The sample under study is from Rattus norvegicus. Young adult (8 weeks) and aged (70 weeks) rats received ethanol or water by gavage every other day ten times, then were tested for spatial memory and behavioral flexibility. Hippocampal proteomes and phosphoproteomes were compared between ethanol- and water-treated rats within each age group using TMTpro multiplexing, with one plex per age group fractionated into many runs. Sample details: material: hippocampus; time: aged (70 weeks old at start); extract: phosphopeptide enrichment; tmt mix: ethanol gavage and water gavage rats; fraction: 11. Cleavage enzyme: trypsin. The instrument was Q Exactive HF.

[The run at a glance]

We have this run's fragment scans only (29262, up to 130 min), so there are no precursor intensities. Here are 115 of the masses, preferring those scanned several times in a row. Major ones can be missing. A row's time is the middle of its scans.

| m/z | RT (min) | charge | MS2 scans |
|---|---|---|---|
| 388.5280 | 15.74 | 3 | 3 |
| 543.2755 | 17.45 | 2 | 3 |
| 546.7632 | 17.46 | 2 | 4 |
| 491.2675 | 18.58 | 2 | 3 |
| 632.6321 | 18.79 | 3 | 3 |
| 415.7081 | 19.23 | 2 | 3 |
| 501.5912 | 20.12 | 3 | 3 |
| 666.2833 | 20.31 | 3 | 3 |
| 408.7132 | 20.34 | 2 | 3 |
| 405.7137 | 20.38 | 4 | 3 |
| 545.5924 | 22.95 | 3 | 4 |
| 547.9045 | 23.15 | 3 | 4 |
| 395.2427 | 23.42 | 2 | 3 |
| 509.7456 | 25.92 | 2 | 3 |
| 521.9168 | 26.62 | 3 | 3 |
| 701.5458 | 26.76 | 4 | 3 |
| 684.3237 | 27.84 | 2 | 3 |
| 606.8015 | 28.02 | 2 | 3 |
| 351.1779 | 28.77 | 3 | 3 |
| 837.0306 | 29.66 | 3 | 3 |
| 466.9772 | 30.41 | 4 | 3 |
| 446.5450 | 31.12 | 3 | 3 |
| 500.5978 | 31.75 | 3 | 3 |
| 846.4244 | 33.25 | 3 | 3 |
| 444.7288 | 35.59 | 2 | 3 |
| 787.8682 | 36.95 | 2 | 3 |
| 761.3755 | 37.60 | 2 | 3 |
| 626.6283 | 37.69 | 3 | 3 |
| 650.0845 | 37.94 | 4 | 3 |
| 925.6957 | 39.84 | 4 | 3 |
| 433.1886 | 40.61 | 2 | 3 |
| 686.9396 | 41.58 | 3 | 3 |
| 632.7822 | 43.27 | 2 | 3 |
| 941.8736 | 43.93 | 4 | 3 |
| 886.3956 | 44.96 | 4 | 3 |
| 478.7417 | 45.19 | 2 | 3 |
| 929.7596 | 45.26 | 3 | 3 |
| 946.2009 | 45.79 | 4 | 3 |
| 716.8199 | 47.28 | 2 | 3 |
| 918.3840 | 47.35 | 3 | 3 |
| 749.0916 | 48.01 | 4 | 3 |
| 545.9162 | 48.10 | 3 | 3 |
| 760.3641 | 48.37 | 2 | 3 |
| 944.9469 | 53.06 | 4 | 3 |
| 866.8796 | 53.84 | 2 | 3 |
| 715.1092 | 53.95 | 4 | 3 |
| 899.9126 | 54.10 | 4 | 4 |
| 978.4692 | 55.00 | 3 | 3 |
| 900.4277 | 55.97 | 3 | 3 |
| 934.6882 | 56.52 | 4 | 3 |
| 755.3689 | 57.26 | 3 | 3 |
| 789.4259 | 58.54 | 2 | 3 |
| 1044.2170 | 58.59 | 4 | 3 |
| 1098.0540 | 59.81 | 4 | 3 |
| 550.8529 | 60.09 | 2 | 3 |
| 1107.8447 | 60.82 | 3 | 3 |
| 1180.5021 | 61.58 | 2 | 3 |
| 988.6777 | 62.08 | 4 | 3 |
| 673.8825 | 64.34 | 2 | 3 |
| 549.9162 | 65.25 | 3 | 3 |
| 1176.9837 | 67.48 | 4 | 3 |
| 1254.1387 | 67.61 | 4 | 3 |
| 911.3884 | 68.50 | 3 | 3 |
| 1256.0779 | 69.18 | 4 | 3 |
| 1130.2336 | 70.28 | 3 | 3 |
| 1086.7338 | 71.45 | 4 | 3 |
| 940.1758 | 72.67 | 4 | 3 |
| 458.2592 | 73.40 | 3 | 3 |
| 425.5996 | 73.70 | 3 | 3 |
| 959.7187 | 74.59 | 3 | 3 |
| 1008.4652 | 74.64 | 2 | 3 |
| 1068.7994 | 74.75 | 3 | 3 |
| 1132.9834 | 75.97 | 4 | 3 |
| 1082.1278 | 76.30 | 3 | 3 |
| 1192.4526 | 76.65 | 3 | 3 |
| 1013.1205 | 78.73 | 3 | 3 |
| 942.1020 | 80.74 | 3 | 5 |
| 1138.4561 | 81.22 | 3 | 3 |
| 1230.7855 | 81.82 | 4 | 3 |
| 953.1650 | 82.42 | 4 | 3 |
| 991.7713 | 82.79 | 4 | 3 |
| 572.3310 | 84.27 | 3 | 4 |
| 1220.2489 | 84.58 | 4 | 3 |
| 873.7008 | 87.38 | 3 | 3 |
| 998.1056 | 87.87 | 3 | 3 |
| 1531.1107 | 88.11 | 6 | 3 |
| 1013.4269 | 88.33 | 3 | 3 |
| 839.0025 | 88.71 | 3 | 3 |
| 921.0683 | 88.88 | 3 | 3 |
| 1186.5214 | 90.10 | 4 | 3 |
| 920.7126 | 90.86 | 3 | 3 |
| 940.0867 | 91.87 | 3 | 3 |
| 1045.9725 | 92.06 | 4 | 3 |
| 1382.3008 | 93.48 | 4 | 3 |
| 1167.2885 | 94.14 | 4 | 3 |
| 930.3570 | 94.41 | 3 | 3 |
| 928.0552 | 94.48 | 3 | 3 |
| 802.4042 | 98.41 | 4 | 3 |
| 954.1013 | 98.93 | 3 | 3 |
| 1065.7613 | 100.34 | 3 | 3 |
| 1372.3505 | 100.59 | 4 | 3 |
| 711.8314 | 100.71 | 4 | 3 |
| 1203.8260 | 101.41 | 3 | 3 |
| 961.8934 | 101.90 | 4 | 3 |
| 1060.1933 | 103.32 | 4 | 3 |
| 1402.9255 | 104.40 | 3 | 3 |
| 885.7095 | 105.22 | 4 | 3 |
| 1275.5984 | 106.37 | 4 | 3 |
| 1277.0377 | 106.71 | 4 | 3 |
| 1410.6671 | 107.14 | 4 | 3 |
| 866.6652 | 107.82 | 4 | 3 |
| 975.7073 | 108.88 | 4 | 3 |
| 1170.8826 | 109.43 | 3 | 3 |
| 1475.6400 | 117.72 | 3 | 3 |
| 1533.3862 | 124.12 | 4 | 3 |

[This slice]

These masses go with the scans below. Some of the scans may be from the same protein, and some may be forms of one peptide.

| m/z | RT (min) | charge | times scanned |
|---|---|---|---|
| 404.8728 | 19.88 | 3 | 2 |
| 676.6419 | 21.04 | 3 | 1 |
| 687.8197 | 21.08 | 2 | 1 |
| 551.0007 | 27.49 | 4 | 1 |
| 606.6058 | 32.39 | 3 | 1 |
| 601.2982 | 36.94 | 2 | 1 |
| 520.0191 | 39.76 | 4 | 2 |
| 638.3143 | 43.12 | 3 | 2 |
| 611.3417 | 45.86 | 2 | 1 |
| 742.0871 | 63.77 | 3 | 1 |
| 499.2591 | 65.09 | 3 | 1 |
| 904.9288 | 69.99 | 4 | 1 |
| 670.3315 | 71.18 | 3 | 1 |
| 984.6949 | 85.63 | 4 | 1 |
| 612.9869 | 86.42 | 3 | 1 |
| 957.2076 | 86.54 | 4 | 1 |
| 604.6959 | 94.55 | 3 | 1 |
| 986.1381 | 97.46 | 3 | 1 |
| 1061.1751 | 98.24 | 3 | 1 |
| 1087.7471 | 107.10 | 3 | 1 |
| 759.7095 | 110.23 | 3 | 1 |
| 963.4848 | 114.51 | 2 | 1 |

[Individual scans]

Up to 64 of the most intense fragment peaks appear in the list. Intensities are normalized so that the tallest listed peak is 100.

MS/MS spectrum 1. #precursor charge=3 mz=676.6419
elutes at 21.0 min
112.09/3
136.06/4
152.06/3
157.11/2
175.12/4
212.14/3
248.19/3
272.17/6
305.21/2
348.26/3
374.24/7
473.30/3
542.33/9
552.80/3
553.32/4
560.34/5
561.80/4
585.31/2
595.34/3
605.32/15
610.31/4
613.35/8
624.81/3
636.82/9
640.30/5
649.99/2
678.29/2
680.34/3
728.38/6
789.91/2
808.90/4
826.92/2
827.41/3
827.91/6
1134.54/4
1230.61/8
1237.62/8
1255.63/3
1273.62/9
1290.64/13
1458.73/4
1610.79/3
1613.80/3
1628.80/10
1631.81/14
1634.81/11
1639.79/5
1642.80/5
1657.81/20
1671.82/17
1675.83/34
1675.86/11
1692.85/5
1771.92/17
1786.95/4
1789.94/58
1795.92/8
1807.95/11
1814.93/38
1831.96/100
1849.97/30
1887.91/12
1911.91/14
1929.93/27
Peak identities: 175.12 -> y1 +R | 272.17 -> y2 +P | 613.35 -> y5 +QGR | 728.38 -> y6 +D | 1290.64 -> y11 | 157.11 -> y1-H2O | 1273.62 -> y11-NH3 | 636.82 -> y11-H2O++ | 680.34 -> y12-H3PO4++ | 1458.73 -> y13-H3PO4 | 473.30 -> b2-H3PO4 | 640.30 -> b3-H3PO4 | 112.09 -> immonium R-NH3 | 305.21 -> intact tag
Possible peptides:
1. (+304.21)-S(+79.97)VS(+79.97)PHRGDDQGRPR (90%)

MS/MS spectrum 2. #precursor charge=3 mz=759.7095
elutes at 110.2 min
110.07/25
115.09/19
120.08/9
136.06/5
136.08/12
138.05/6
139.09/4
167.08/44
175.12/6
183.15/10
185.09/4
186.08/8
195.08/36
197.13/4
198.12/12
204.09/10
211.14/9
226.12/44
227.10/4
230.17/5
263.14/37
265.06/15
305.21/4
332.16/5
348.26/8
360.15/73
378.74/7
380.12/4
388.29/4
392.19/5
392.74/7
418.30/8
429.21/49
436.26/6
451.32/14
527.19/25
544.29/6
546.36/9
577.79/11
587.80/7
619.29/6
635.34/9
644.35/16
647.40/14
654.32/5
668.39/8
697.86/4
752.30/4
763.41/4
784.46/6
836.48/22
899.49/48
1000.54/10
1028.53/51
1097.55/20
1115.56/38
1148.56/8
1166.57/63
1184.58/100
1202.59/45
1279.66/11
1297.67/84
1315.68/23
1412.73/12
Peak identities: 263.14 -> y2 +PF | 527.19 -> y4 +PS(+79.97) | 752.30 -> y6 +PQ | 418.30 -> b1 +(+304.21)-L | 546.36 -> b2 +Q | 647.40 -> b3 +T | 784.46 -> b4 +H | 392.74 -> b4++ | 899.49 -> b5 +D | 1028.53 -> b6 +E | 1115.56 -> b7 +S | 1202.59 -> b8 +S | 1315.68 -> b9 +L | 1412.73 -> b10 +P | 763.41 -> b11++ +L | 332.16 -> y3-H3PO4 | 429.21 -> y4-H3PO4 | 654.32 -> y6-H3PO4 | 1097.55 -> b7-H2O | 1184.58 -> b8-H2O | 1297.67 -> b9-H2O | 697.86 -> b10-H2O++ | 1000.54 -> a6 | 183.15 -> internal-LP-CO | 198.12 -> internal-PQ-CO | 211.14 -> internal-LP | 226.12 -> internal-PQ | 265.06 -> internal-PS(+79.97) | 436.26 -> internal-PLPQ | 110.07 -> immonium H | 120.08 -> immonium F | 305.21 -> intact tag
Possible peptides:
1. (+304.21)-LQTHDESSLPLPQPS(+79.97)PF (99%)

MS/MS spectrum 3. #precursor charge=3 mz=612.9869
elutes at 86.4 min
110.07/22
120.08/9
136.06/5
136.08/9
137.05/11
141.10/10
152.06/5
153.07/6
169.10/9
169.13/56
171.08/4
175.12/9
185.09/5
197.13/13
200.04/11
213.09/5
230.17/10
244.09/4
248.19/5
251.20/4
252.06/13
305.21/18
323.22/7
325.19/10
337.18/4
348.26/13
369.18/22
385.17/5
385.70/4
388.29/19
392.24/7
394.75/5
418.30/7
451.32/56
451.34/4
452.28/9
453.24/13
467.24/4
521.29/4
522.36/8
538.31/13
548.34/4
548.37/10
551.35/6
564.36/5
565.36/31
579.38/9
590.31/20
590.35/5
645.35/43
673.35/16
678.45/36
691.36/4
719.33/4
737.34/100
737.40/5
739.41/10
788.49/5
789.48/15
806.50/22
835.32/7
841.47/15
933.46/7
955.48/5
Peak identities: 451.32 -> y1 +K(+304.21) | 565.36 -> y2 +N | 678.45 -> y3 +L | 806.50 -> y4 +Q | 392.24 -> b1 +(+304.21)-S | 521.29 -> b2 +E | 835.32 -> b4 +S(+79.97)M(+15.99) | 548.34 -> y2-NH3 | 788.49 -> y4-H2O | 789.48 -> y4-NH3 | 590.31 -> b3-H3PO4 | 737.34 -> b4-H3PO4 | 933.46 -> b6-H3PO4 | 325.19 -> internal-PVQ | 305.21 -> intact tag
Possible peptides:
1. (+304.21)-SES(+79.97)M(+15.99)PVQLNK(+304.21) (99%)

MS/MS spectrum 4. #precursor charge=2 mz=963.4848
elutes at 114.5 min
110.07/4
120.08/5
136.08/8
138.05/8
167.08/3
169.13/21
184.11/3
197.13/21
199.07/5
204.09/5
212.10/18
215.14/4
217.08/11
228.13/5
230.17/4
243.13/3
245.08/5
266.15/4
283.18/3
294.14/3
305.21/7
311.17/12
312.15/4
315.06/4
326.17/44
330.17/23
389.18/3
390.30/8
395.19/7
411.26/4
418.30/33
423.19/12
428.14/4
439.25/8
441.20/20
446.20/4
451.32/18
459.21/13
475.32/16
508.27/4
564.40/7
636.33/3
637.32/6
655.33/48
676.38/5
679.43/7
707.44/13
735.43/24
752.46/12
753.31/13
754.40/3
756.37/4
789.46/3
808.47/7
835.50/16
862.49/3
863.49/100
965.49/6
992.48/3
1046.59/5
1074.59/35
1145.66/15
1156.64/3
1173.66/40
Peak identities: 315.06 -> y2 +S(+79.97)E | 428.14 -> y3 +I | 753.31 -> y6 +PVE | 418.30 -> b1 +(+304.21)-I | 475.32 -> b2 +G | 735.43 -> b4 +PY | 863.49 -> b5 +Q | 1074.59 -> b7 +PN | 1173.66 -> b8 +V | 217.08 -> y2-H3PO4 | 330.17 -> y3-H3PO4 | 459.21 -> y4-H3PO4 | 655.33 -> y6-H3PO4 | 754.40 -> y7-H3PO4 | 965.49 -> y9-H3PO4 | 1156.64 -> b8-NH3 | 390.30 -> a1 | 707.44 -> a4 | 835.50 -> a5 | 1046.59 -> a7 | 1145.66 -> a8 | 169.13 -> internal-VP-CO | 184.11 -> internal-PN-CO | 197.13 -> internal-VP | 212.10 -> internal-PN | 215.14 -> internal-EI-CO | 243.13 -> internal-EI | 311.17 -> internal-PNV | 326.17 -> internal-PVE | 389.18 -> internal-PYQ | 439.25 -> internal-PVEI | 446.20 -> internal-GPYQ | 636.33 -> internal-PNVPVE | 136.08 -> immonium Y | 305.21 -> intact tag
Possible peptides:
1. (+304.21)-IGPYQPNVPVEIS(+79.97)E (99%)

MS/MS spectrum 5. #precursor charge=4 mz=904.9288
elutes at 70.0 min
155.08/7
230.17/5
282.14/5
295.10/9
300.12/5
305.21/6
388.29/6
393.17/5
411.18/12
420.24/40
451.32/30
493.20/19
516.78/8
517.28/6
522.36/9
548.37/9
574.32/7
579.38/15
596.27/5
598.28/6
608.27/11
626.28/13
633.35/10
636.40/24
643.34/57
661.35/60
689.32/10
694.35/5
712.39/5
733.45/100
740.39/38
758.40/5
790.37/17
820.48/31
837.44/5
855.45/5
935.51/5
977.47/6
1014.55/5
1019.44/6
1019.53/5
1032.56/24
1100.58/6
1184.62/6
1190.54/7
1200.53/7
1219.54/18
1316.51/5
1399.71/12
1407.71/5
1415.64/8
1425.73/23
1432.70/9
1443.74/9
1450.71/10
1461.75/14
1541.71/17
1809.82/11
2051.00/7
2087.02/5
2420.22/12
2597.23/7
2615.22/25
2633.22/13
Peak identities: 451.32 -> y1 +K(+304.21) | 522.36 -> y2 +A | 579.38 -> y3 +G | 636.40 -> y4 +G | 733.45 -> y5 +P | 820.48 -> y6 +S | 935.51 -> y7 +D | 1032.56 -> y8 +P | 516.78 -> y8++ | 1541.71 -> y13 | 420.24 -> b1 +(+304.21)-D | 574.32 -> b3 +PG | 661.35 -> b4 +S | 758.40 -> b5 +P | 855.45 -> b6 +P | 1450.71 -> b12 | 1014.55 -> y8-H2O | 1443.74 -> y13-H3PO4 | 643.34 -> b4-H2O | 740.39 -> b5-H2O | 837.44 -> b6-H2O | 1432.70 -> b12-H2O | 633.35 -> a4 | 155.08 -> internal-PG | 282.14 -> internal-SPP | 300.12 -> internal-PDS | 517.28 -> internal-PPPPQ | 596.27 -> internal-PPQGDT | 305.21 -> intact tag
Possible peptides:
1. (+304.21)-DPGSPPPPQGDTPPSEGSAPGSTS(+79.97)PDSPGGAK(+304.21) (35%)
2. (+304.21)-DPGSPPPPQGDTPPSEGS(+79.97)APGSTSPDSPGGAK(+304.21) (20%)
3. (+304.21)-DPGSPPPPQGDTPPS(+79.97)EGSAPGSTSPDSPGGAK(+304.21) (15%)
4. (+304.21)-DPGSPPPPQGDTPPSEGSAPGS(+79.97)TSPDSPGGAK(+304.21) (10%)

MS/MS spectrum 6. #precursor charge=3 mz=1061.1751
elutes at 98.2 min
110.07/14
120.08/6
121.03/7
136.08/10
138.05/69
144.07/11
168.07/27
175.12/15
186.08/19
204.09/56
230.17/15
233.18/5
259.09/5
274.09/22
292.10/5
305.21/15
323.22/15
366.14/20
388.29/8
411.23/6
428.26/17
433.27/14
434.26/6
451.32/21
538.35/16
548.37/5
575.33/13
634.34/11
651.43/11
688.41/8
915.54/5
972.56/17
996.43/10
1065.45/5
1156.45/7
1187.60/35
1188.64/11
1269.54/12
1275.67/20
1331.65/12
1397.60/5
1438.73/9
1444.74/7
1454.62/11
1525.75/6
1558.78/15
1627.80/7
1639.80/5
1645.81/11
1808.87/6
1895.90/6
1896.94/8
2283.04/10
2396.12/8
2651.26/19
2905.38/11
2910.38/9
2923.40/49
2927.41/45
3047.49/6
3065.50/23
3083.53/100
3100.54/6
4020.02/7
Peak identities: 175.12 -> y1 +R | 428.26 -> y4 +PGV | 575.33 -> y5 +F | 688.41 -> y6 +I | 915.54 -> y8 +NL | 972.56 -> y9 +G | 1188.64 -> y11 +SE | 1275.67 -> y12 +S | 1438.73 -> y13 +Y | 1525.75 -> y14 +S | 1639.80 -> y15 +N | 1896.94 -> y18 +GSI | 433.27 -> b1 +(+304.21)-Q | 411.23 -> y4-NH3 | 2651.26 -> y25-H3PO4 | 1187.60 -> b8-H3PO4 | 1331.65 -> b10-H3PO4 | 1444.74 -> b11-H3PO4 | 1558.78 -> b12-H3PO4 | 1645.81 -> b13-H3PO4 | 1808.87 -> b14-H3PO4 | 1895.90 -> b15-H3PO4 | 2283.04 -> b19-H3PO4 | 2396.12 -> b20-H3PO4 | 120.08 -> immonium F | 136.08 -> immonium Y | 305.21 -> intact tag
Possible peptides:
1. (+304.21)-QPS(+79.97)RESTDGSINSYSSEGNLIFPGVR (45%)
2. (+304.21)-QPSRES(+79.97)TDGSINSYSSEGNLIFPGVR (40%)
3. (+304.21)-QPSREST(+79.97)DGSINSYSSEGNLIFPGVR (10%)

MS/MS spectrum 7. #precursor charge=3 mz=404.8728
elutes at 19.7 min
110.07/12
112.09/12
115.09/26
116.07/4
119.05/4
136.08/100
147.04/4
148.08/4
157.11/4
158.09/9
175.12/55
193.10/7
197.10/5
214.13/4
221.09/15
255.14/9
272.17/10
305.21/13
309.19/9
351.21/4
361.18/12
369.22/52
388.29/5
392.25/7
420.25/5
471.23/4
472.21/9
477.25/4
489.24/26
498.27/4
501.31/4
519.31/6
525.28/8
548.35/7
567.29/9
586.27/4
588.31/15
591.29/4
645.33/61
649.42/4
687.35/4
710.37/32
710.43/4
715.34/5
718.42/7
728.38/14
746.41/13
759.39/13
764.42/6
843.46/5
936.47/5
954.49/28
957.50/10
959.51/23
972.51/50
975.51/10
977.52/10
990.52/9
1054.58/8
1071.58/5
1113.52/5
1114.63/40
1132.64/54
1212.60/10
Peak identities: 175.12 -> y1 +R | 272.17 -> y2 +P | 369.22 -> y3 +P | 498.27 -> y4 +E | 392.25 -> b1 +(+304.21)-S | 548.35 -> b2 +R | 715.34 -> b3 +S(+79.97) | 471.23 -> b5++ +EP | 157.11 -> y1-H2O | 158.09 -> y1-NH3 | 255.14 -> y2-NH3 | 351.21 -> y3-H2O | 567.29 -> y5-H3PO4 | 309.19 -> b3-H3PO4++ | 746.41 -> b4-H3PO4 | 843.46 -> b5-H3PO4 | 687.35 -> a3 | 1212.60 -> p | 112.09 -> immonium R-NH3 | 305.21 -> intact tag
Possible peptides:
1. (+304.21)-SRS(+79.97)EPPR (99%)

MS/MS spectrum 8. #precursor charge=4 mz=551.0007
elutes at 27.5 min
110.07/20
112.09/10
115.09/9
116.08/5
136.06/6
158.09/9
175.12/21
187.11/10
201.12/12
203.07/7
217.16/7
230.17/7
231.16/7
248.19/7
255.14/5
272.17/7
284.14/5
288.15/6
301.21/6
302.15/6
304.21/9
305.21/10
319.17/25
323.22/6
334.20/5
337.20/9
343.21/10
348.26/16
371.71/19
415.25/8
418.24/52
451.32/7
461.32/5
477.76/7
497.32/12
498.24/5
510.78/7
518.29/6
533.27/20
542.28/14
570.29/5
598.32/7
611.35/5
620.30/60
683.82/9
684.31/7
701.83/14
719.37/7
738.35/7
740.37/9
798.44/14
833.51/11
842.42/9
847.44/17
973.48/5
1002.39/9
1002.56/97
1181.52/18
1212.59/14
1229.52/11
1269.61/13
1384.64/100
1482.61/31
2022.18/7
Peak identities: 175.12 -> y1 +R | 319.17 -> y3 +GS | 418.24 -> y4 +V | 533.27 -> y5 +D | 620.30 -> y6 +S | 719.37 -> y7 +V | 461.32 -> b1 +(+304.21)-R | 231.16 -> b1++ | 498.24 -> b5++ | 1181.52 -> b7 +GE | 1482.61 -> b10 +EGD | 158.09 -> y1-NH3 | 302.15 -> y3-NH3 | 334.20 -> b3-H3PO4++ | 477.76 -> b6-H3PO4++ | 542.28 -> b7-H3PO4++ | 1212.59 -> b8-H3PO4 | 1269.61 -> b9-H3PO4 | 1384.64 -> b10-H3PO4 | 187.11 -> internal-VS | 203.07 -> internal-SD | 110.07 -> immonium H | 112.09 -> immonium R-NH3 | 305.21 -> intact tag
Possible peptides:
1. (+304.21)-RHS(+79.97)TEGEEGDVSDVGSR (80%)
2. (+304.21)-RHST(+79.97)EGEEGDVSDVGSR (15%)

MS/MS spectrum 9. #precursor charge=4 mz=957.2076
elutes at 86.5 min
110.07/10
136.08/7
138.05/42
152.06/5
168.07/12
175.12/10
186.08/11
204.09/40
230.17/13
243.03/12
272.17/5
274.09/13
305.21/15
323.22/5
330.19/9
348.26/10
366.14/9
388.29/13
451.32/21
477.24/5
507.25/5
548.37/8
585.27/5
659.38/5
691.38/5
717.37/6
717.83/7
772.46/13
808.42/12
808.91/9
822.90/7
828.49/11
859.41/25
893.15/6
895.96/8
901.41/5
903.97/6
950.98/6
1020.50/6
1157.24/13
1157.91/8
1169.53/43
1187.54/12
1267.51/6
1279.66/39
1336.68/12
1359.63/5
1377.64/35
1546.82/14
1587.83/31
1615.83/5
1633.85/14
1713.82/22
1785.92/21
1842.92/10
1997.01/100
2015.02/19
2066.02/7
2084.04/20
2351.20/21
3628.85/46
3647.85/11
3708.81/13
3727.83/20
Peak identities: 175.12 -> y1 +R | 507.25 -> y5 | 366.14 -> y7++ +GS(+79.97) | 1267.51 -> y15 | 1377.64 -> b9 | 717.83 -> b10++ +G | 822.90 -> b12++ +PL | 901.41 -> y11-H3PO4 | 1169.53 -> y15-H3PO4 | 585.27 -> y15-H3PO4++ | 1785.92 -> y18-H3PO4 | 1842.92 -> y19-H3PO4 | 1997.01 -> y21-H3PO4 | 2084.04 -> y22-H3PO4 | 2351.20 -> y25-H3PO4 | 659.38 -> b3-H3PO4 | 330.19 -> b3-H3PO4++ | 772.46 -> b4-H3PO4 | 477.24 -> b5-H2O++ | 1279.66 -> b9-H3PO4 | 1359.63 -> b9-H2O | 1336.68 -> b10-H3PO4 | 717.37 -> b11-H3PO4++ | 1546.82 -> b12-H3PO4 | 1633.85 -> b13-H3PO4 | 1713.82 -> b13-H2O | 828.49 -> internal-PGGPSK(+304.21) | 305.21 -> intact tag
Possible peptides:
1. (+304.21)-RES(+79.97)LTSFGN(+0.98)GPLSPGGPSK(+304.21)PGGGGGGPGS(+79.97)GSTSR (90%)

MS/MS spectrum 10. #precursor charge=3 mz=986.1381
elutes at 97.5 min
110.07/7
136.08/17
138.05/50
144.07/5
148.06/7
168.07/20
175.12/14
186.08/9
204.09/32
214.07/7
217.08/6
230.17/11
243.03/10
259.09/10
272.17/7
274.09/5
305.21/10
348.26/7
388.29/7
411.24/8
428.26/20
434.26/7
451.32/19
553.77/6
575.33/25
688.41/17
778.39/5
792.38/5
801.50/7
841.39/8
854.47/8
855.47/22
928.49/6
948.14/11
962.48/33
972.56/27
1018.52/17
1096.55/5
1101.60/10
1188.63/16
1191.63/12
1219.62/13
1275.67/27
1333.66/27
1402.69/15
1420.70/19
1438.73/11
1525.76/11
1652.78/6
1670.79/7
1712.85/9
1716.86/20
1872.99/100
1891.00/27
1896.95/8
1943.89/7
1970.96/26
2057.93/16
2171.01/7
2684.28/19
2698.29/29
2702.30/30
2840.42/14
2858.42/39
Peak identities: 175.12 -> y1 +R | 428.26 -> y4 +PGV | 575.33 -> y5 +F | 688.41 -> y6 +I | 801.50 -> y7 +L | 972.56 -> y9 +GN | 1101.60 -> y10 +E | 1188.63 -> y11 +S | 1275.67 -> y12 +S | 1438.73 -> y13 +Y | 1525.76 -> y14 +S | 1896.95 -> y18 | 411.24 -> y4-NH3 | 962.48 -> b6-H3PO4 | 553.77 -> b8-H3PO4++ | 1219.62 -> b9-H3PO4 | 1333.66 -> b10-H3PO4 | 1420.70 -> b11-H3PO4 | 792.38 -> b12-H3PO4++ | 1670.79 -> b13-H3PO4 | 1943.89 -> b16-H3PO4 | 2057.93 -> b17-H3PO4 | 2171.01 -> b18-H3PO4 | 136.08 -> immonium Y | 305.21 -> intact tag
Possible peptides:
1. (+304.21)-S(+79.97)RESTDGSINSYSSEGNLIFPGVR (40%)
2. (+304.21)-SRES(+79.97)TDGSINSYSSEGNLIFPGVR (35%)
3. (+304.21)-SREST(+79.97)DGSINSYSSEGNLIFPGVR (20%)
4. (+304.21)-SRESTDGS(+79.97)INSYSSEGNLIFPGVR (5%)

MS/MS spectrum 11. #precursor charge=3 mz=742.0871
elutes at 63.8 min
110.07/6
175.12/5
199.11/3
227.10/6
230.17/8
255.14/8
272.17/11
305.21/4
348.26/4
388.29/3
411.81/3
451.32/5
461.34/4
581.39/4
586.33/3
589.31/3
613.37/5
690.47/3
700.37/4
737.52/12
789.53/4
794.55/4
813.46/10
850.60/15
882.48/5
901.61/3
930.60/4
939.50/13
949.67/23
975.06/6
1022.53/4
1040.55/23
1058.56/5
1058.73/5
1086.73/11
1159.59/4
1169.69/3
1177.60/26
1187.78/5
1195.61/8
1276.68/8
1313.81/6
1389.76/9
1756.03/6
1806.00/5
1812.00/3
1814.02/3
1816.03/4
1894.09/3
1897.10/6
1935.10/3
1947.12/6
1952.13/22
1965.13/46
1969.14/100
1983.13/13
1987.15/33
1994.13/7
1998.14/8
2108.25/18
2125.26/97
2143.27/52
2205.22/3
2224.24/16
Peak identities: 175.12 -> y1 +R | 272.17 -> y2 +P | 586.33 -> y5 +TNV | 700.37 -> y6 +N | 813.46 -> y7 +L | 737.52 -> b1 +(+304.21)-K(+304.21) | 850.60 -> b2 +L | 949.67 -> b3 +V | 1086.73 -> b4 +H | 1187.78 -> b5 +T | 255.14 -> y2-NH3 | 882.48 -> y8-H3PO4 | 939.50 -> y9-H3PO4 | 1040.55 -> y10-H3PO4 | 1177.60 -> y11-H3PO4 | 589.31 -> y11-H3PO4++ | 1276.68 -> y12-H3PO4 | 1389.76 -> y13-H3PO4 | 1313.81 -> b7-H3PO4 | 1756.03 -> b11-H3PO4 | 1058.73 -> a4 | 2224.24 -> p | 110.07 -> immonium H | 305.21 -> intact tag
Possible peptides:
1. (+304.21)-K(+304.21)LVHTGS(+79.97)LNTNVPR (99%)

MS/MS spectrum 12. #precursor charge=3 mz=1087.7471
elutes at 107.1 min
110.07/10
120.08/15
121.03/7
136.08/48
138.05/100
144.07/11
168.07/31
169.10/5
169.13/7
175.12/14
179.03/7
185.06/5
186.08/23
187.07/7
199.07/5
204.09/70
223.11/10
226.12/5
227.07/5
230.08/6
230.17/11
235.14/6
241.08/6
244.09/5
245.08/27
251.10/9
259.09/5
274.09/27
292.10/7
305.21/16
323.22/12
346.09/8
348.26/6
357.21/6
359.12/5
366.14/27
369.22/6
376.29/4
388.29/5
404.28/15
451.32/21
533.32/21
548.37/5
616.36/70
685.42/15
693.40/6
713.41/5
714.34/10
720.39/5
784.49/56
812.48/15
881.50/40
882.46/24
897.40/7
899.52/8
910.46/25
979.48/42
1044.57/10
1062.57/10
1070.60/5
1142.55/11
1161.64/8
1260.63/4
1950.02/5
Peak identities: 404.28 -> b1 +(+304.21)-V | 533.32 -> b2 +E | 714.34 -> b3 +T(+79.97) | 910.46 -> b5 +PV | 245.08 -> y2-H2O | 616.36 -> b3-H3PO4 | 713.41 -> b4-H3PO4 | 812.48 -> b5-H3PO4 | 899.52 -> b6-H3PO4 | 979.48 -> b6-H2O | 1062.57 -> b7-H3PO4 | 1142.55 -> b7-H2O | 1161.64 -> b8-H3PO4 | 376.29 -> a1 | 882.46 -> a5 | 346.09 -> internal-DDD | 359.12 -> internal-END | 120.08 -> immonium F | 136.08 -> immonium Y | 305.21 -> intact tag
Possible peptides:
1. (+304.21)-VET(+79.97)PVSYVGEDDDDDDDFNENDEED (90%)

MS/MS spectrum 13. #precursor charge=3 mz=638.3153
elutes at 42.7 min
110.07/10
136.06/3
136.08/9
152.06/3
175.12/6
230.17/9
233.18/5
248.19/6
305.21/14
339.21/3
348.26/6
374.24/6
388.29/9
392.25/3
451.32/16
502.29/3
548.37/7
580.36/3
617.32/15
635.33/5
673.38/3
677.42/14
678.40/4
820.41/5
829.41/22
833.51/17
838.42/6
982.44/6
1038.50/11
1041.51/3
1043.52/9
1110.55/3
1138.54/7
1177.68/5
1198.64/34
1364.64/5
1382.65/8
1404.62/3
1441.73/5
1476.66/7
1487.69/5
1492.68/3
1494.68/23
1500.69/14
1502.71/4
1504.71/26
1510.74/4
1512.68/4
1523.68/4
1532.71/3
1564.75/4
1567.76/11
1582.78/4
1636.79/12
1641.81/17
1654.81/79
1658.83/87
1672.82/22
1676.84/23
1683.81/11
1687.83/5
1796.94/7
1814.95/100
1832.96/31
Peak identities: 451.32 -> y1 +K(+304.21) | 580.36 -> y2 +E | 677.42 -> y3 +P | 339.21 -> y3++ | 833.51 -> y4 +R | 1198.64 -> y7 +YSD | 1441.73 -> y9 +QD | 502.29 -> b2-H3PO4 | 617.32 -> b3-H3PO4 | 982.44 -> b6-H3PO4 | 1138.54 -> b7-H3PO4 | 1364.64 -> b9-H3PO4 | 136.08 -> immonium Y | 305.21 -> intact tag
Possible peptides:
1. (+304.21)-S(+79.97)QDYSDRPEK(+304.21) (75%)
2. (+304.21)-SQDYS(+79.97)DRPEK(+304.21) (20%)

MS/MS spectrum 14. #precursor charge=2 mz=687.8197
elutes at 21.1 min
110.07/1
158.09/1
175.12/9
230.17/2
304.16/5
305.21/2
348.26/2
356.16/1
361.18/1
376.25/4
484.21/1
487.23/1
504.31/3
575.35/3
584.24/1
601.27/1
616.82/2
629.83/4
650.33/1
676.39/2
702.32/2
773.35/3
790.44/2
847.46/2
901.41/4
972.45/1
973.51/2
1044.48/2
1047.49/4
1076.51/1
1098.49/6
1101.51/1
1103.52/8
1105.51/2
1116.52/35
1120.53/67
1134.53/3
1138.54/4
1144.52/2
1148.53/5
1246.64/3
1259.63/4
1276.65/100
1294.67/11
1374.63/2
Peak identities: 175.12 -> y1 +R | 304.16 -> y2 +E | 376.25 -> b1 +(+304.21)-A | 504.31 -> b2 +Q | 575.35 -> b3 +A | 676.39 -> b4 +T | 790.44 -> b5 +N | 847.46 -> b6 +G | 158.09 -> y1-NH3 | 487.23 -> y5-H3PO4 | 601.27 -> y6-H3PO4 | 702.32 -> y7-H3PO4 | 773.35 -> y8-H3PO4 | 901.41 -> y9-H3PO4 | 973.51 -> b8-H3PO4 | 348.26 -> a1 | 1374.63 -> p | 305.21 -> intact tag
Possible peptides:
1. (+304.21)-AQATNGGS(+79.97)ER (90%)

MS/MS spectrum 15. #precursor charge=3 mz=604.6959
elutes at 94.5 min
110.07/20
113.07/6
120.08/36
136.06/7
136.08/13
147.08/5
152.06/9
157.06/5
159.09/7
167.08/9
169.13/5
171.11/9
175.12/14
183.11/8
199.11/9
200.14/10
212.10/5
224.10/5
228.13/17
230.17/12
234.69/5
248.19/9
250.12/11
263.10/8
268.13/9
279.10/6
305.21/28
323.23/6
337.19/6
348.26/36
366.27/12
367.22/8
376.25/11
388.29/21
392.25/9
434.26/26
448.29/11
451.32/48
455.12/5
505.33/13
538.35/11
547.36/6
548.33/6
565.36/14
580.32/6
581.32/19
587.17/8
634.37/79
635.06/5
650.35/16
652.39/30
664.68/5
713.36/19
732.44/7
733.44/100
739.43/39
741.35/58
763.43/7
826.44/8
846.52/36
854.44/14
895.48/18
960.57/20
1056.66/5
Peak identities: 451.32 -> y1 +K(+304.21) | 565.36 -> y2 +N | 652.39 -> y3 +S | 739.43 -> y4 +S | 392.25 -> b1 +(+304.21)-S | 505.33 -> b2 +L | 634.37 -> b3 +E | 733.44 -> b4 +V | 846.52 -> b5 +L | 960.57 -> b6 +N | 548.33 -> y2-NH3 | 305.21 -> intact tag
Possible peptides:
1. (+304.21)-SLEVLNLSSNK(+304.21) (99%)

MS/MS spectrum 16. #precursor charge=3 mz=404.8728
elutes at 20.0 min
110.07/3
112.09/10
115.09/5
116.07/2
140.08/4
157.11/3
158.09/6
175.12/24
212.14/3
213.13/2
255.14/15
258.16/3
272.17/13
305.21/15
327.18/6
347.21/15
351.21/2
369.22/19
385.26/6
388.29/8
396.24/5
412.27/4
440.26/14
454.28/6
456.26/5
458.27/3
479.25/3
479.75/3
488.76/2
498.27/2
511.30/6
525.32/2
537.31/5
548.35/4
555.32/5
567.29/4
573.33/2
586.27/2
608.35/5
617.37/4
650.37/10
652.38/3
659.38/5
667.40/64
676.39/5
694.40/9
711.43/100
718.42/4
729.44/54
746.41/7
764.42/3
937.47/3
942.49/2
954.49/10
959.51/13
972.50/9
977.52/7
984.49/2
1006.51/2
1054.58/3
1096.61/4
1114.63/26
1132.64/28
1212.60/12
The same precursor as scan 7 and at about the same time. Shared peaks include scan 7's b2, y1, y2, y3 and y4.
Peak identities: 175.12 -> y1 +R | 272.17 -> y2 +P | 369.22 -> y3 +P | 498.27 -> y4 +E | 548.35 -> b2 +(+304.21)-SR | 157.11 -> y1-H2O | 158.09 -> y1-NH3 | 255.14 -> y2-NH3 | 351.21 -> y3-H2O | 567.29 -> y5-H3PO4 | 617.37 -> b3-H3PO4 | 746.41 -> b4-H3PO4 | 1212.60 -> p | 112.09 -> immonium R-NH3 | 305.21 -> intact tag
Possible peptides:
1. (+304.21)-SRS(+79.97)EPPR (95%)

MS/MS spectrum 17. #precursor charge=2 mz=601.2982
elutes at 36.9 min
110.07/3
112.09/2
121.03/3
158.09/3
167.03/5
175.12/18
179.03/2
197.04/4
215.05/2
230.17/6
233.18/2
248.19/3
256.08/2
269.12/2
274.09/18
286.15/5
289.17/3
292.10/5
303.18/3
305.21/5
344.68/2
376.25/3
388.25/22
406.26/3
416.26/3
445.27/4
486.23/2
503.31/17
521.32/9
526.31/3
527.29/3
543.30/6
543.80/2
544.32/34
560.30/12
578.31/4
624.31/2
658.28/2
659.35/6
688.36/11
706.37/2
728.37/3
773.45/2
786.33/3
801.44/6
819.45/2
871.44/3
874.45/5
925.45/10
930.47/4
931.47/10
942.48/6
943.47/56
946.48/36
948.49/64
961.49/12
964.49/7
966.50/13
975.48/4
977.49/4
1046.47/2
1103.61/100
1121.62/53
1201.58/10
Peak identities: 175.12 -> y1 +R | 303.18 -> y2 +Q | 416.26 -> y3 +L | 544.32 -> y4 +Q | 659.35 -> y5 +D | 376.25 -> b1 +(+304.21)-A | 658.28 -> b3 +S(+79.97)D | 786.33 -> b4 +Q | 158.09 -> y1-NH3 | 286.15 -> y2-NH3 | 526.31 -> y4-H2O | 527.29 -> y4-NH3 | 728.37 -> y6-H3PO4 | 445.27 -> b2-H3PO4 | 560.30 -> b3-H3PO4 | 688.36 -> b4-H3PO4 | 801.44 -> b5-H3PO4 | 1201.58 -> p | 112.09 -> immonium R-NH3 | 305.21 -> intact tag
Possible peptides:
1. (+304.21)-AS(+79.97)DQLQR (98%)

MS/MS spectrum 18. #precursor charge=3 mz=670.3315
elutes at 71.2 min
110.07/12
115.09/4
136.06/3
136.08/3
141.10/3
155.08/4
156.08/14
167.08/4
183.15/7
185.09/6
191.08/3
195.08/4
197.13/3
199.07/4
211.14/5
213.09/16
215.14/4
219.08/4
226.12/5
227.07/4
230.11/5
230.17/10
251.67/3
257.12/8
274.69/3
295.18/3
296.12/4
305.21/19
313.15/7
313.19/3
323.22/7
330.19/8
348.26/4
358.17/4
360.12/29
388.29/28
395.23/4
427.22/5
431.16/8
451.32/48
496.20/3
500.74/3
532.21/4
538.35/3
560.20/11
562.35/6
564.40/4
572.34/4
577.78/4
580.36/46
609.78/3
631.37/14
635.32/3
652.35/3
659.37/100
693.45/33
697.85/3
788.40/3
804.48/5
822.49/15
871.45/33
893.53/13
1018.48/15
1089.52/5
Peak identities: 451.32 -> y1 +K(+304.21) | 580.36 -> y2 +E | 693.45 -> y3 +I | 822.49 -> y4 +E | 893.53 -> y5 +A | 562.35 -> y2-H2O | 804.48 -> y4-H2O | 227.07 -> b2-H3PO4 | 659.37 -> b3-H3PO4 | 330.19 -> b3-H3PO4++ | 871.45 -> b5-H3PO4 | 1018.48 -> b6-H3PO4 | 1089.52 -> b7-H3PO4 | 609.78 -> b8-H3PO4++ | 185.09 -> internal-PD-CO | 191.08 -> internal-M(+15.99)A-CO | 213.09 -> internal-PD | 219.08 -> internal-M(+15.99)A | 360.12 -> internal-PDM(+15.99) | 431.16 -> internal-PDM(+15.99)A | 560.20 -> internal-PDM(+15.99)AE | 305.21 -> intact tag
Possible peptides:
1. (+42.01)-S(+79.97)DK(+304.21)PDM(+15.99)AEIEK(+304.21) (99%)

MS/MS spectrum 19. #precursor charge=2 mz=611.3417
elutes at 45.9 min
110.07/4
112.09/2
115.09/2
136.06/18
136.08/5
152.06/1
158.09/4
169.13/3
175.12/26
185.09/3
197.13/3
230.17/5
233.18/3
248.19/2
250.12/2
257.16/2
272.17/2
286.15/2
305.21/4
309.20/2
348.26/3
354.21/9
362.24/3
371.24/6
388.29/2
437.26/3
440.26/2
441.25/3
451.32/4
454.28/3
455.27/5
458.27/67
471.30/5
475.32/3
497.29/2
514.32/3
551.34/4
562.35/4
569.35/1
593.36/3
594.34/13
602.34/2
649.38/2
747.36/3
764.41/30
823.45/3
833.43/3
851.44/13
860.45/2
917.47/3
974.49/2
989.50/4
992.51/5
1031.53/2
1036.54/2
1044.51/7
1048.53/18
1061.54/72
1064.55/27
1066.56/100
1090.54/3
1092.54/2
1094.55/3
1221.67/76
Peak identities: 175.12 -> y1 +R | 371.24 -> y3 +PV | 458.27 -> y4 +S | 747.36 -> y7 +SSD | 860.45 -> y8 +L | 362.24 -> b1 +(+304.21)-G | 475.32 -> b2 +L | 562.35 -> b3 +S | 649.38 -> b4 +S | 764.41 -> b5 +D | 851.44 -> b6 +S | 158.09 -> y1-NH3 | 257.16 -> y2-NH3 | 354.21 -> y3-NH3 | 440.26 -> y4-H2O | 441.25 -> y4-NH3 | 833.43 -> b6-H2O | 823.45 -> a6 | 602.34 -> p-H2O++ | 1221.67 -> p | 112.09 -> immonium R-NH3 | 305.21 -> intact tag
Possible peptides:
1. (+304.21)-GLSSDSPVR (99%)

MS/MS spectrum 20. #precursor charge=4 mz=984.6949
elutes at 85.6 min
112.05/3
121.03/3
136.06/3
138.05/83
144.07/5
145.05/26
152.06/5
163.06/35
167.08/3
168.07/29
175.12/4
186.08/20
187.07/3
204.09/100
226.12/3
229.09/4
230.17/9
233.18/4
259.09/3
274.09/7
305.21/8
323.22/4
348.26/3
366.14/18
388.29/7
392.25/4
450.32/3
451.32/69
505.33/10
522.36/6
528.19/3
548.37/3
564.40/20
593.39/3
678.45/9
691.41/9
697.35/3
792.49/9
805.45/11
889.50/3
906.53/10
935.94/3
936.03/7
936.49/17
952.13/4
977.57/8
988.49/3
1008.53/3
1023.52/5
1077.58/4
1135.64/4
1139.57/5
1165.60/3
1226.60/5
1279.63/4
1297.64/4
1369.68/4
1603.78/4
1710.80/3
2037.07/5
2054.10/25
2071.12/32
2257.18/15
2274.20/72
Peak identities: 451.32 -> y1 +K(+304.21) | 564.40 -> y2 +I | 678.45 -> y3 +N | 792.49 -> y4 +N | 906.53 -> y5 +N | 977.57 -> y6 +A | 1135.64 -> y8 +SA | 392.25 -> b1 +(+304.21)-S | 505.33 -> b2 +L | 691.41 -> b3 +W | 805.45 -> b4 +N | 936.49 -> b5 +M | 1023.52 -> b6 +S | 1165.60 -> b8 +AA | 1279.63 -> b9 +N | 889.50 -> y5-NH3 | 1603.78 -> b12-NH3 | 138.05 -> HexNAc fragment oxonium | 144.07 -> HexNAc fragment oxonium | 168.07 -> HexNAc-2H2O oxonium | 186.08 -> HexNAc-H2O oxonium | 204.09 -> HexNAc oxonium | 366.14 -> HexHexNAc oxonium | 528.19 -> Hex2HexNAc oxonium | 988.49 -> Y5+++ | 2071.12 -> Y0 | 2274.20 -> Y1 | 229.09 -> internal-NN | 305.21 -> intact tag
Possible peptides:
1. (+304.21)-SLWNMSAANNNIK(+304.21) plus an N-glycan near 1865 Da; its composition is open (90%)

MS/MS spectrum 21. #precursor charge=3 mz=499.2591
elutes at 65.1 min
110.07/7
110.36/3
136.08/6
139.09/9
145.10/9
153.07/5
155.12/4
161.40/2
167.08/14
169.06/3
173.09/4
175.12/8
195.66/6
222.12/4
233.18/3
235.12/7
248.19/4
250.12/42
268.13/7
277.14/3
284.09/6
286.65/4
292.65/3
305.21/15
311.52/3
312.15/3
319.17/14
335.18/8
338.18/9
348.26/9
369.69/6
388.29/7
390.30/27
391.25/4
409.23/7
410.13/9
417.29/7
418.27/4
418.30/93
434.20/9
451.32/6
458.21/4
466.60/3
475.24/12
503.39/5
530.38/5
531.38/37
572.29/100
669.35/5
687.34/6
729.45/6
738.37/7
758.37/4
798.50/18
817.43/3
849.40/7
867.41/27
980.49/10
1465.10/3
Peak identities: 338.18 -> y2 +RY | 475.24 -> y3 +H | 572.29 -> y4 +P | 286.65 -> y4++ | 669.35 -> y5 +P | 335.18 -> y5++ | 418.30 -> b1 +(+304.21)-I | 531.38 -> b2 +I | 458.21 -> y3-NH3 | 738.37 -> y6-H3PO4 | 369.69 -> y6-H3PO4++ | 867.41 -> y7-H3PO4 | 980.49 -> y8-H3PO4 | 729.45 -> b4-H3PO4 | 390.30 -> a1 | 503.39 -> a2 | 466.60 -> p-H3PO4+++ | 235.12 -> internal-PH | 410.13 -> internal-IES(+79.97) | 110.07 -> immonium H | 136.08 -> immonium Y | 305.21 -> intact tag
Possible peptides:
1. (+304.21)-IIES(+79.97)PPHRY (99%)

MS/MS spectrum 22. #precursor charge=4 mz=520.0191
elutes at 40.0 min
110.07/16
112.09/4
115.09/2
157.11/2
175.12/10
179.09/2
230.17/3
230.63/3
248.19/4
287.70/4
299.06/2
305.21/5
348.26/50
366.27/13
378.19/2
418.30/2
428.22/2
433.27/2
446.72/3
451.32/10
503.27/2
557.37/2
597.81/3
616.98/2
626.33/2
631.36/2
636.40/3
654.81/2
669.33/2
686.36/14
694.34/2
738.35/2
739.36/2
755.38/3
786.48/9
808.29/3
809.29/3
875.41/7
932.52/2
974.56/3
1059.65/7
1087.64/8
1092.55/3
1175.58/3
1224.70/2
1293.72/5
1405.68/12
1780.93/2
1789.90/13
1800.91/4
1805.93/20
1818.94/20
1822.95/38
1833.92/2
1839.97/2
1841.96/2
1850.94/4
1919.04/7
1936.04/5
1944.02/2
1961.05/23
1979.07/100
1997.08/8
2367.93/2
Peak identities: 175.12 -> y1 +R | 230.63 -> y3++ +RE | 686.36 -> y5 +PE | 418.30 -> b1 +(+304.21)-L | 287.70 -> b2++ +R | 786.48 -> b4 +PD | 974.56 -> b6 +TS | 1087.64 -> b7 +L | 1224.70 -> b8 +H | 157.11 -> y1-H2O | 669.33 -> y5-NH3 | 755.38 -> y6-H3PO4 | 378.19 -> y6-H3PO4++ | 446.72 -> y7-H3PO4++ | 503.27 -> y8-H3PO4++ | 1092.55 -> y9-H3PO4 | 654.81 -> y11-H3PO4++ | 1405.68 -> y12-H3PO4 | 557.37 -> b2-NH3 | 1293.72 -> b9-H3PO4 | 1059.65 -> a7 | 110.07 -> immonium H | 112.09 -> immonium R-NH3 | 305.21 -> intact tag
Possible peptides:
1. (+304.21)-LRPDTSLHS(+79.97)PERER (99%)

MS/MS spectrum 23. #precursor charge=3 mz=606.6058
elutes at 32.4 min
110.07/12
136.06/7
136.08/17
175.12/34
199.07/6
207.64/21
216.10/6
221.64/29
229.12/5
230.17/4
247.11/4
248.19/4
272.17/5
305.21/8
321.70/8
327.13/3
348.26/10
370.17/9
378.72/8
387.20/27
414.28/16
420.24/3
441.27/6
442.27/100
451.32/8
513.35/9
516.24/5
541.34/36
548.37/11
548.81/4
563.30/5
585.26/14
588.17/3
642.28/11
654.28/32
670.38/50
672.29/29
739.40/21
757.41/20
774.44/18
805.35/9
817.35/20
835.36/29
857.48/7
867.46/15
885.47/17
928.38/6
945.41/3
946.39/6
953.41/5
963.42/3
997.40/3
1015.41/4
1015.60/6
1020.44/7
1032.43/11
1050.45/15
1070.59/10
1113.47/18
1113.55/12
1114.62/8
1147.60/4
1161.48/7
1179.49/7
Peak identities: 175.12 -> y1 +R | 387.20 -> y3 +PD | 516.24 -> y4 +E | 442.27 -> b1 +(+304.21)-H | 221.64 -> b1++ | 541.34 -> b2 +V | 670.38 -> b3 +E | 757.41 -> b4 +S | 885.47 -> b5 +Q | 370.17 -> y3-NH3 | 585.26 -> y5-H3PO4 | 672.29 -> y6-H3PO4 | 835.36 -> y7-H3PO4 | 963.42 -> y8-H3PO4 | 1050.45 -> y9-H3PO4 | 1179.49 -> y10-H3PO4 | 739.40 -> b4-H2O | 867.46 -> b5-H2O | 414.28 -> a1 | 513.35 -> a2 | 857.48 -> a5 | 216.10 -> internal-SQ | 229.12 -> internal-VE | 110.07 -> immonium H | 136.08 -> immonium Y | 305.21 -> intact tag
Possible peptides:
1. (+304.21)-HVESQYSS(+79.97)EPDR (90%)
2. (+304.21)-HVESQYS(+79.97)SEPDR (5%)

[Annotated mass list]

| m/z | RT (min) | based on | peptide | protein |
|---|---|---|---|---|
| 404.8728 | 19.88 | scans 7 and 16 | (+304.21)-SRS(+79.97)EPPR | Rims1 |
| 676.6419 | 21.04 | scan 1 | (+304.21)-S(+79.97)VS(+79.97)PHRGDDQGRPR | Rims1 |
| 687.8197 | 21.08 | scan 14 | (+304.21)-AQATNGGS(+79.97)ER | Fbxo41 |
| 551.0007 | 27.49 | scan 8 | (+304.21)-RHS(+79.97)TEGEEGDVSDVGSR (site uncertain) | Fbxo41 |
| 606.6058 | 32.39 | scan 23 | (+304.21)-HVESQYSS(+79.97)EPDR (site uncertain) | a variant or close relative of Rims1 |
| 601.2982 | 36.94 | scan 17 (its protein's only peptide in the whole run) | (+304.21)-AS(+79.97)DQLQR | Stx12 (rests on one peptide) |
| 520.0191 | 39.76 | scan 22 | (+304.21)-LRPDTSLHS(+79.97)PERER | Rims1 |
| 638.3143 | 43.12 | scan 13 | (+304.21)-S(+79.97)QDYSDRPEK(+304.21) (site uncertain) | Rims1 |
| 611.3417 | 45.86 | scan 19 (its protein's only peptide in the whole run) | (+304.21)-GLSSDSPVR | Cisd1 (rests on one peptide) |
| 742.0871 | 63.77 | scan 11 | (+304.21)-K(+304.21)LVHTGS(+79.97)LNTNVPR | Pde4a |
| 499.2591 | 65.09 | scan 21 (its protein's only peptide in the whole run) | (+304.21)-IIES(+79.97)PPHRY | Clstn3 (rests on one peptide) |
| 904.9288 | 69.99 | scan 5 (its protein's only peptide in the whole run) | (+304.21)-DPGSPPPPQGDTPPSEGSAPGSTS(+79.97)PDSPGGAK(+304.21) (only a guess) | Map3k12, if the peptide is right (rests on one peptide) |
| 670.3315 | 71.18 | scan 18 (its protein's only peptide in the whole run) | (+42.01)-S(+79.97)DK(+304.21)PDM(+15.99)AEIEK(+304.21) | Tmsb4x (rests on one peptide) |
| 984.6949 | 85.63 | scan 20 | (+304.21)-SLWNMSAANNNIK(+304.21), glycosylated (about 1865 Da of glycan, composition uncertain) | Omg |
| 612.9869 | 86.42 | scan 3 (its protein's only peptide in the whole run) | (+304.21)-SES(+79.97)M(+15.99)PVQLNK(+304.21) | Tbc1d5 (rests on one peptide) |
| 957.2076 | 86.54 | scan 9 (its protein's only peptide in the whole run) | (+304.21)-RES(+79.97)LTSFGN(+0.98)GPLSPGGPSK(+304.21)PGGGGGGPGS(+79.97)GSTSR | Itpr1 (or a close relative) (rests on one peptide) |
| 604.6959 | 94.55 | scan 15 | (+304.21)-SLEVLNLSSNK(+304.21) | Omg |
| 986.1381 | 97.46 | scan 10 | (+304.21)-S(+79.97)RESTDGSINSYSSEGNLIFPGVR (site uncertain) | Rims1 |
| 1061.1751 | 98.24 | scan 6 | (+304.21)-QPS(+79.97)RESTDGSINSYSSEGNLIFPGVR (site uncertain) | Rims1 |
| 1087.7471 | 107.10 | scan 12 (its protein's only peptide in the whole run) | (+304.21)-VET(+79.97)PVSYVGEDDDDDDDFNENDEED | Tfdp1 (rests on one peptide) |
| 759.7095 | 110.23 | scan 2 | (+304.21)-LQTHDESSLPLPQPS(+79.97)PF | Rims1 |
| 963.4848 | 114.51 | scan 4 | (+304.21)-IGPYQPNVPVEIS(+79.97)E | a variant or close relative of Matr3 |

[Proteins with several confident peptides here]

- Scans 1, 2, 6, 7, 10, 13, 16, 22 and 23: 8 peptides of Regulating synaptic membrane exocytosis protein 1 (Rims1, Q9JIR4) or of its close relatives.
- Scans 8 and 14: 2 peptides of F-box protein 41 (Fbxo41, A0A0G2K9A9). These scans cover residues 442-451 and 474-490 of its 952 residues.
- Scans 15 and 20: 2 peptides of Oligodendrocyte-myelin glycoprotein (Omg, F7EYB9). These scans cover residues 103-115 and 150-160 of its 443 residues.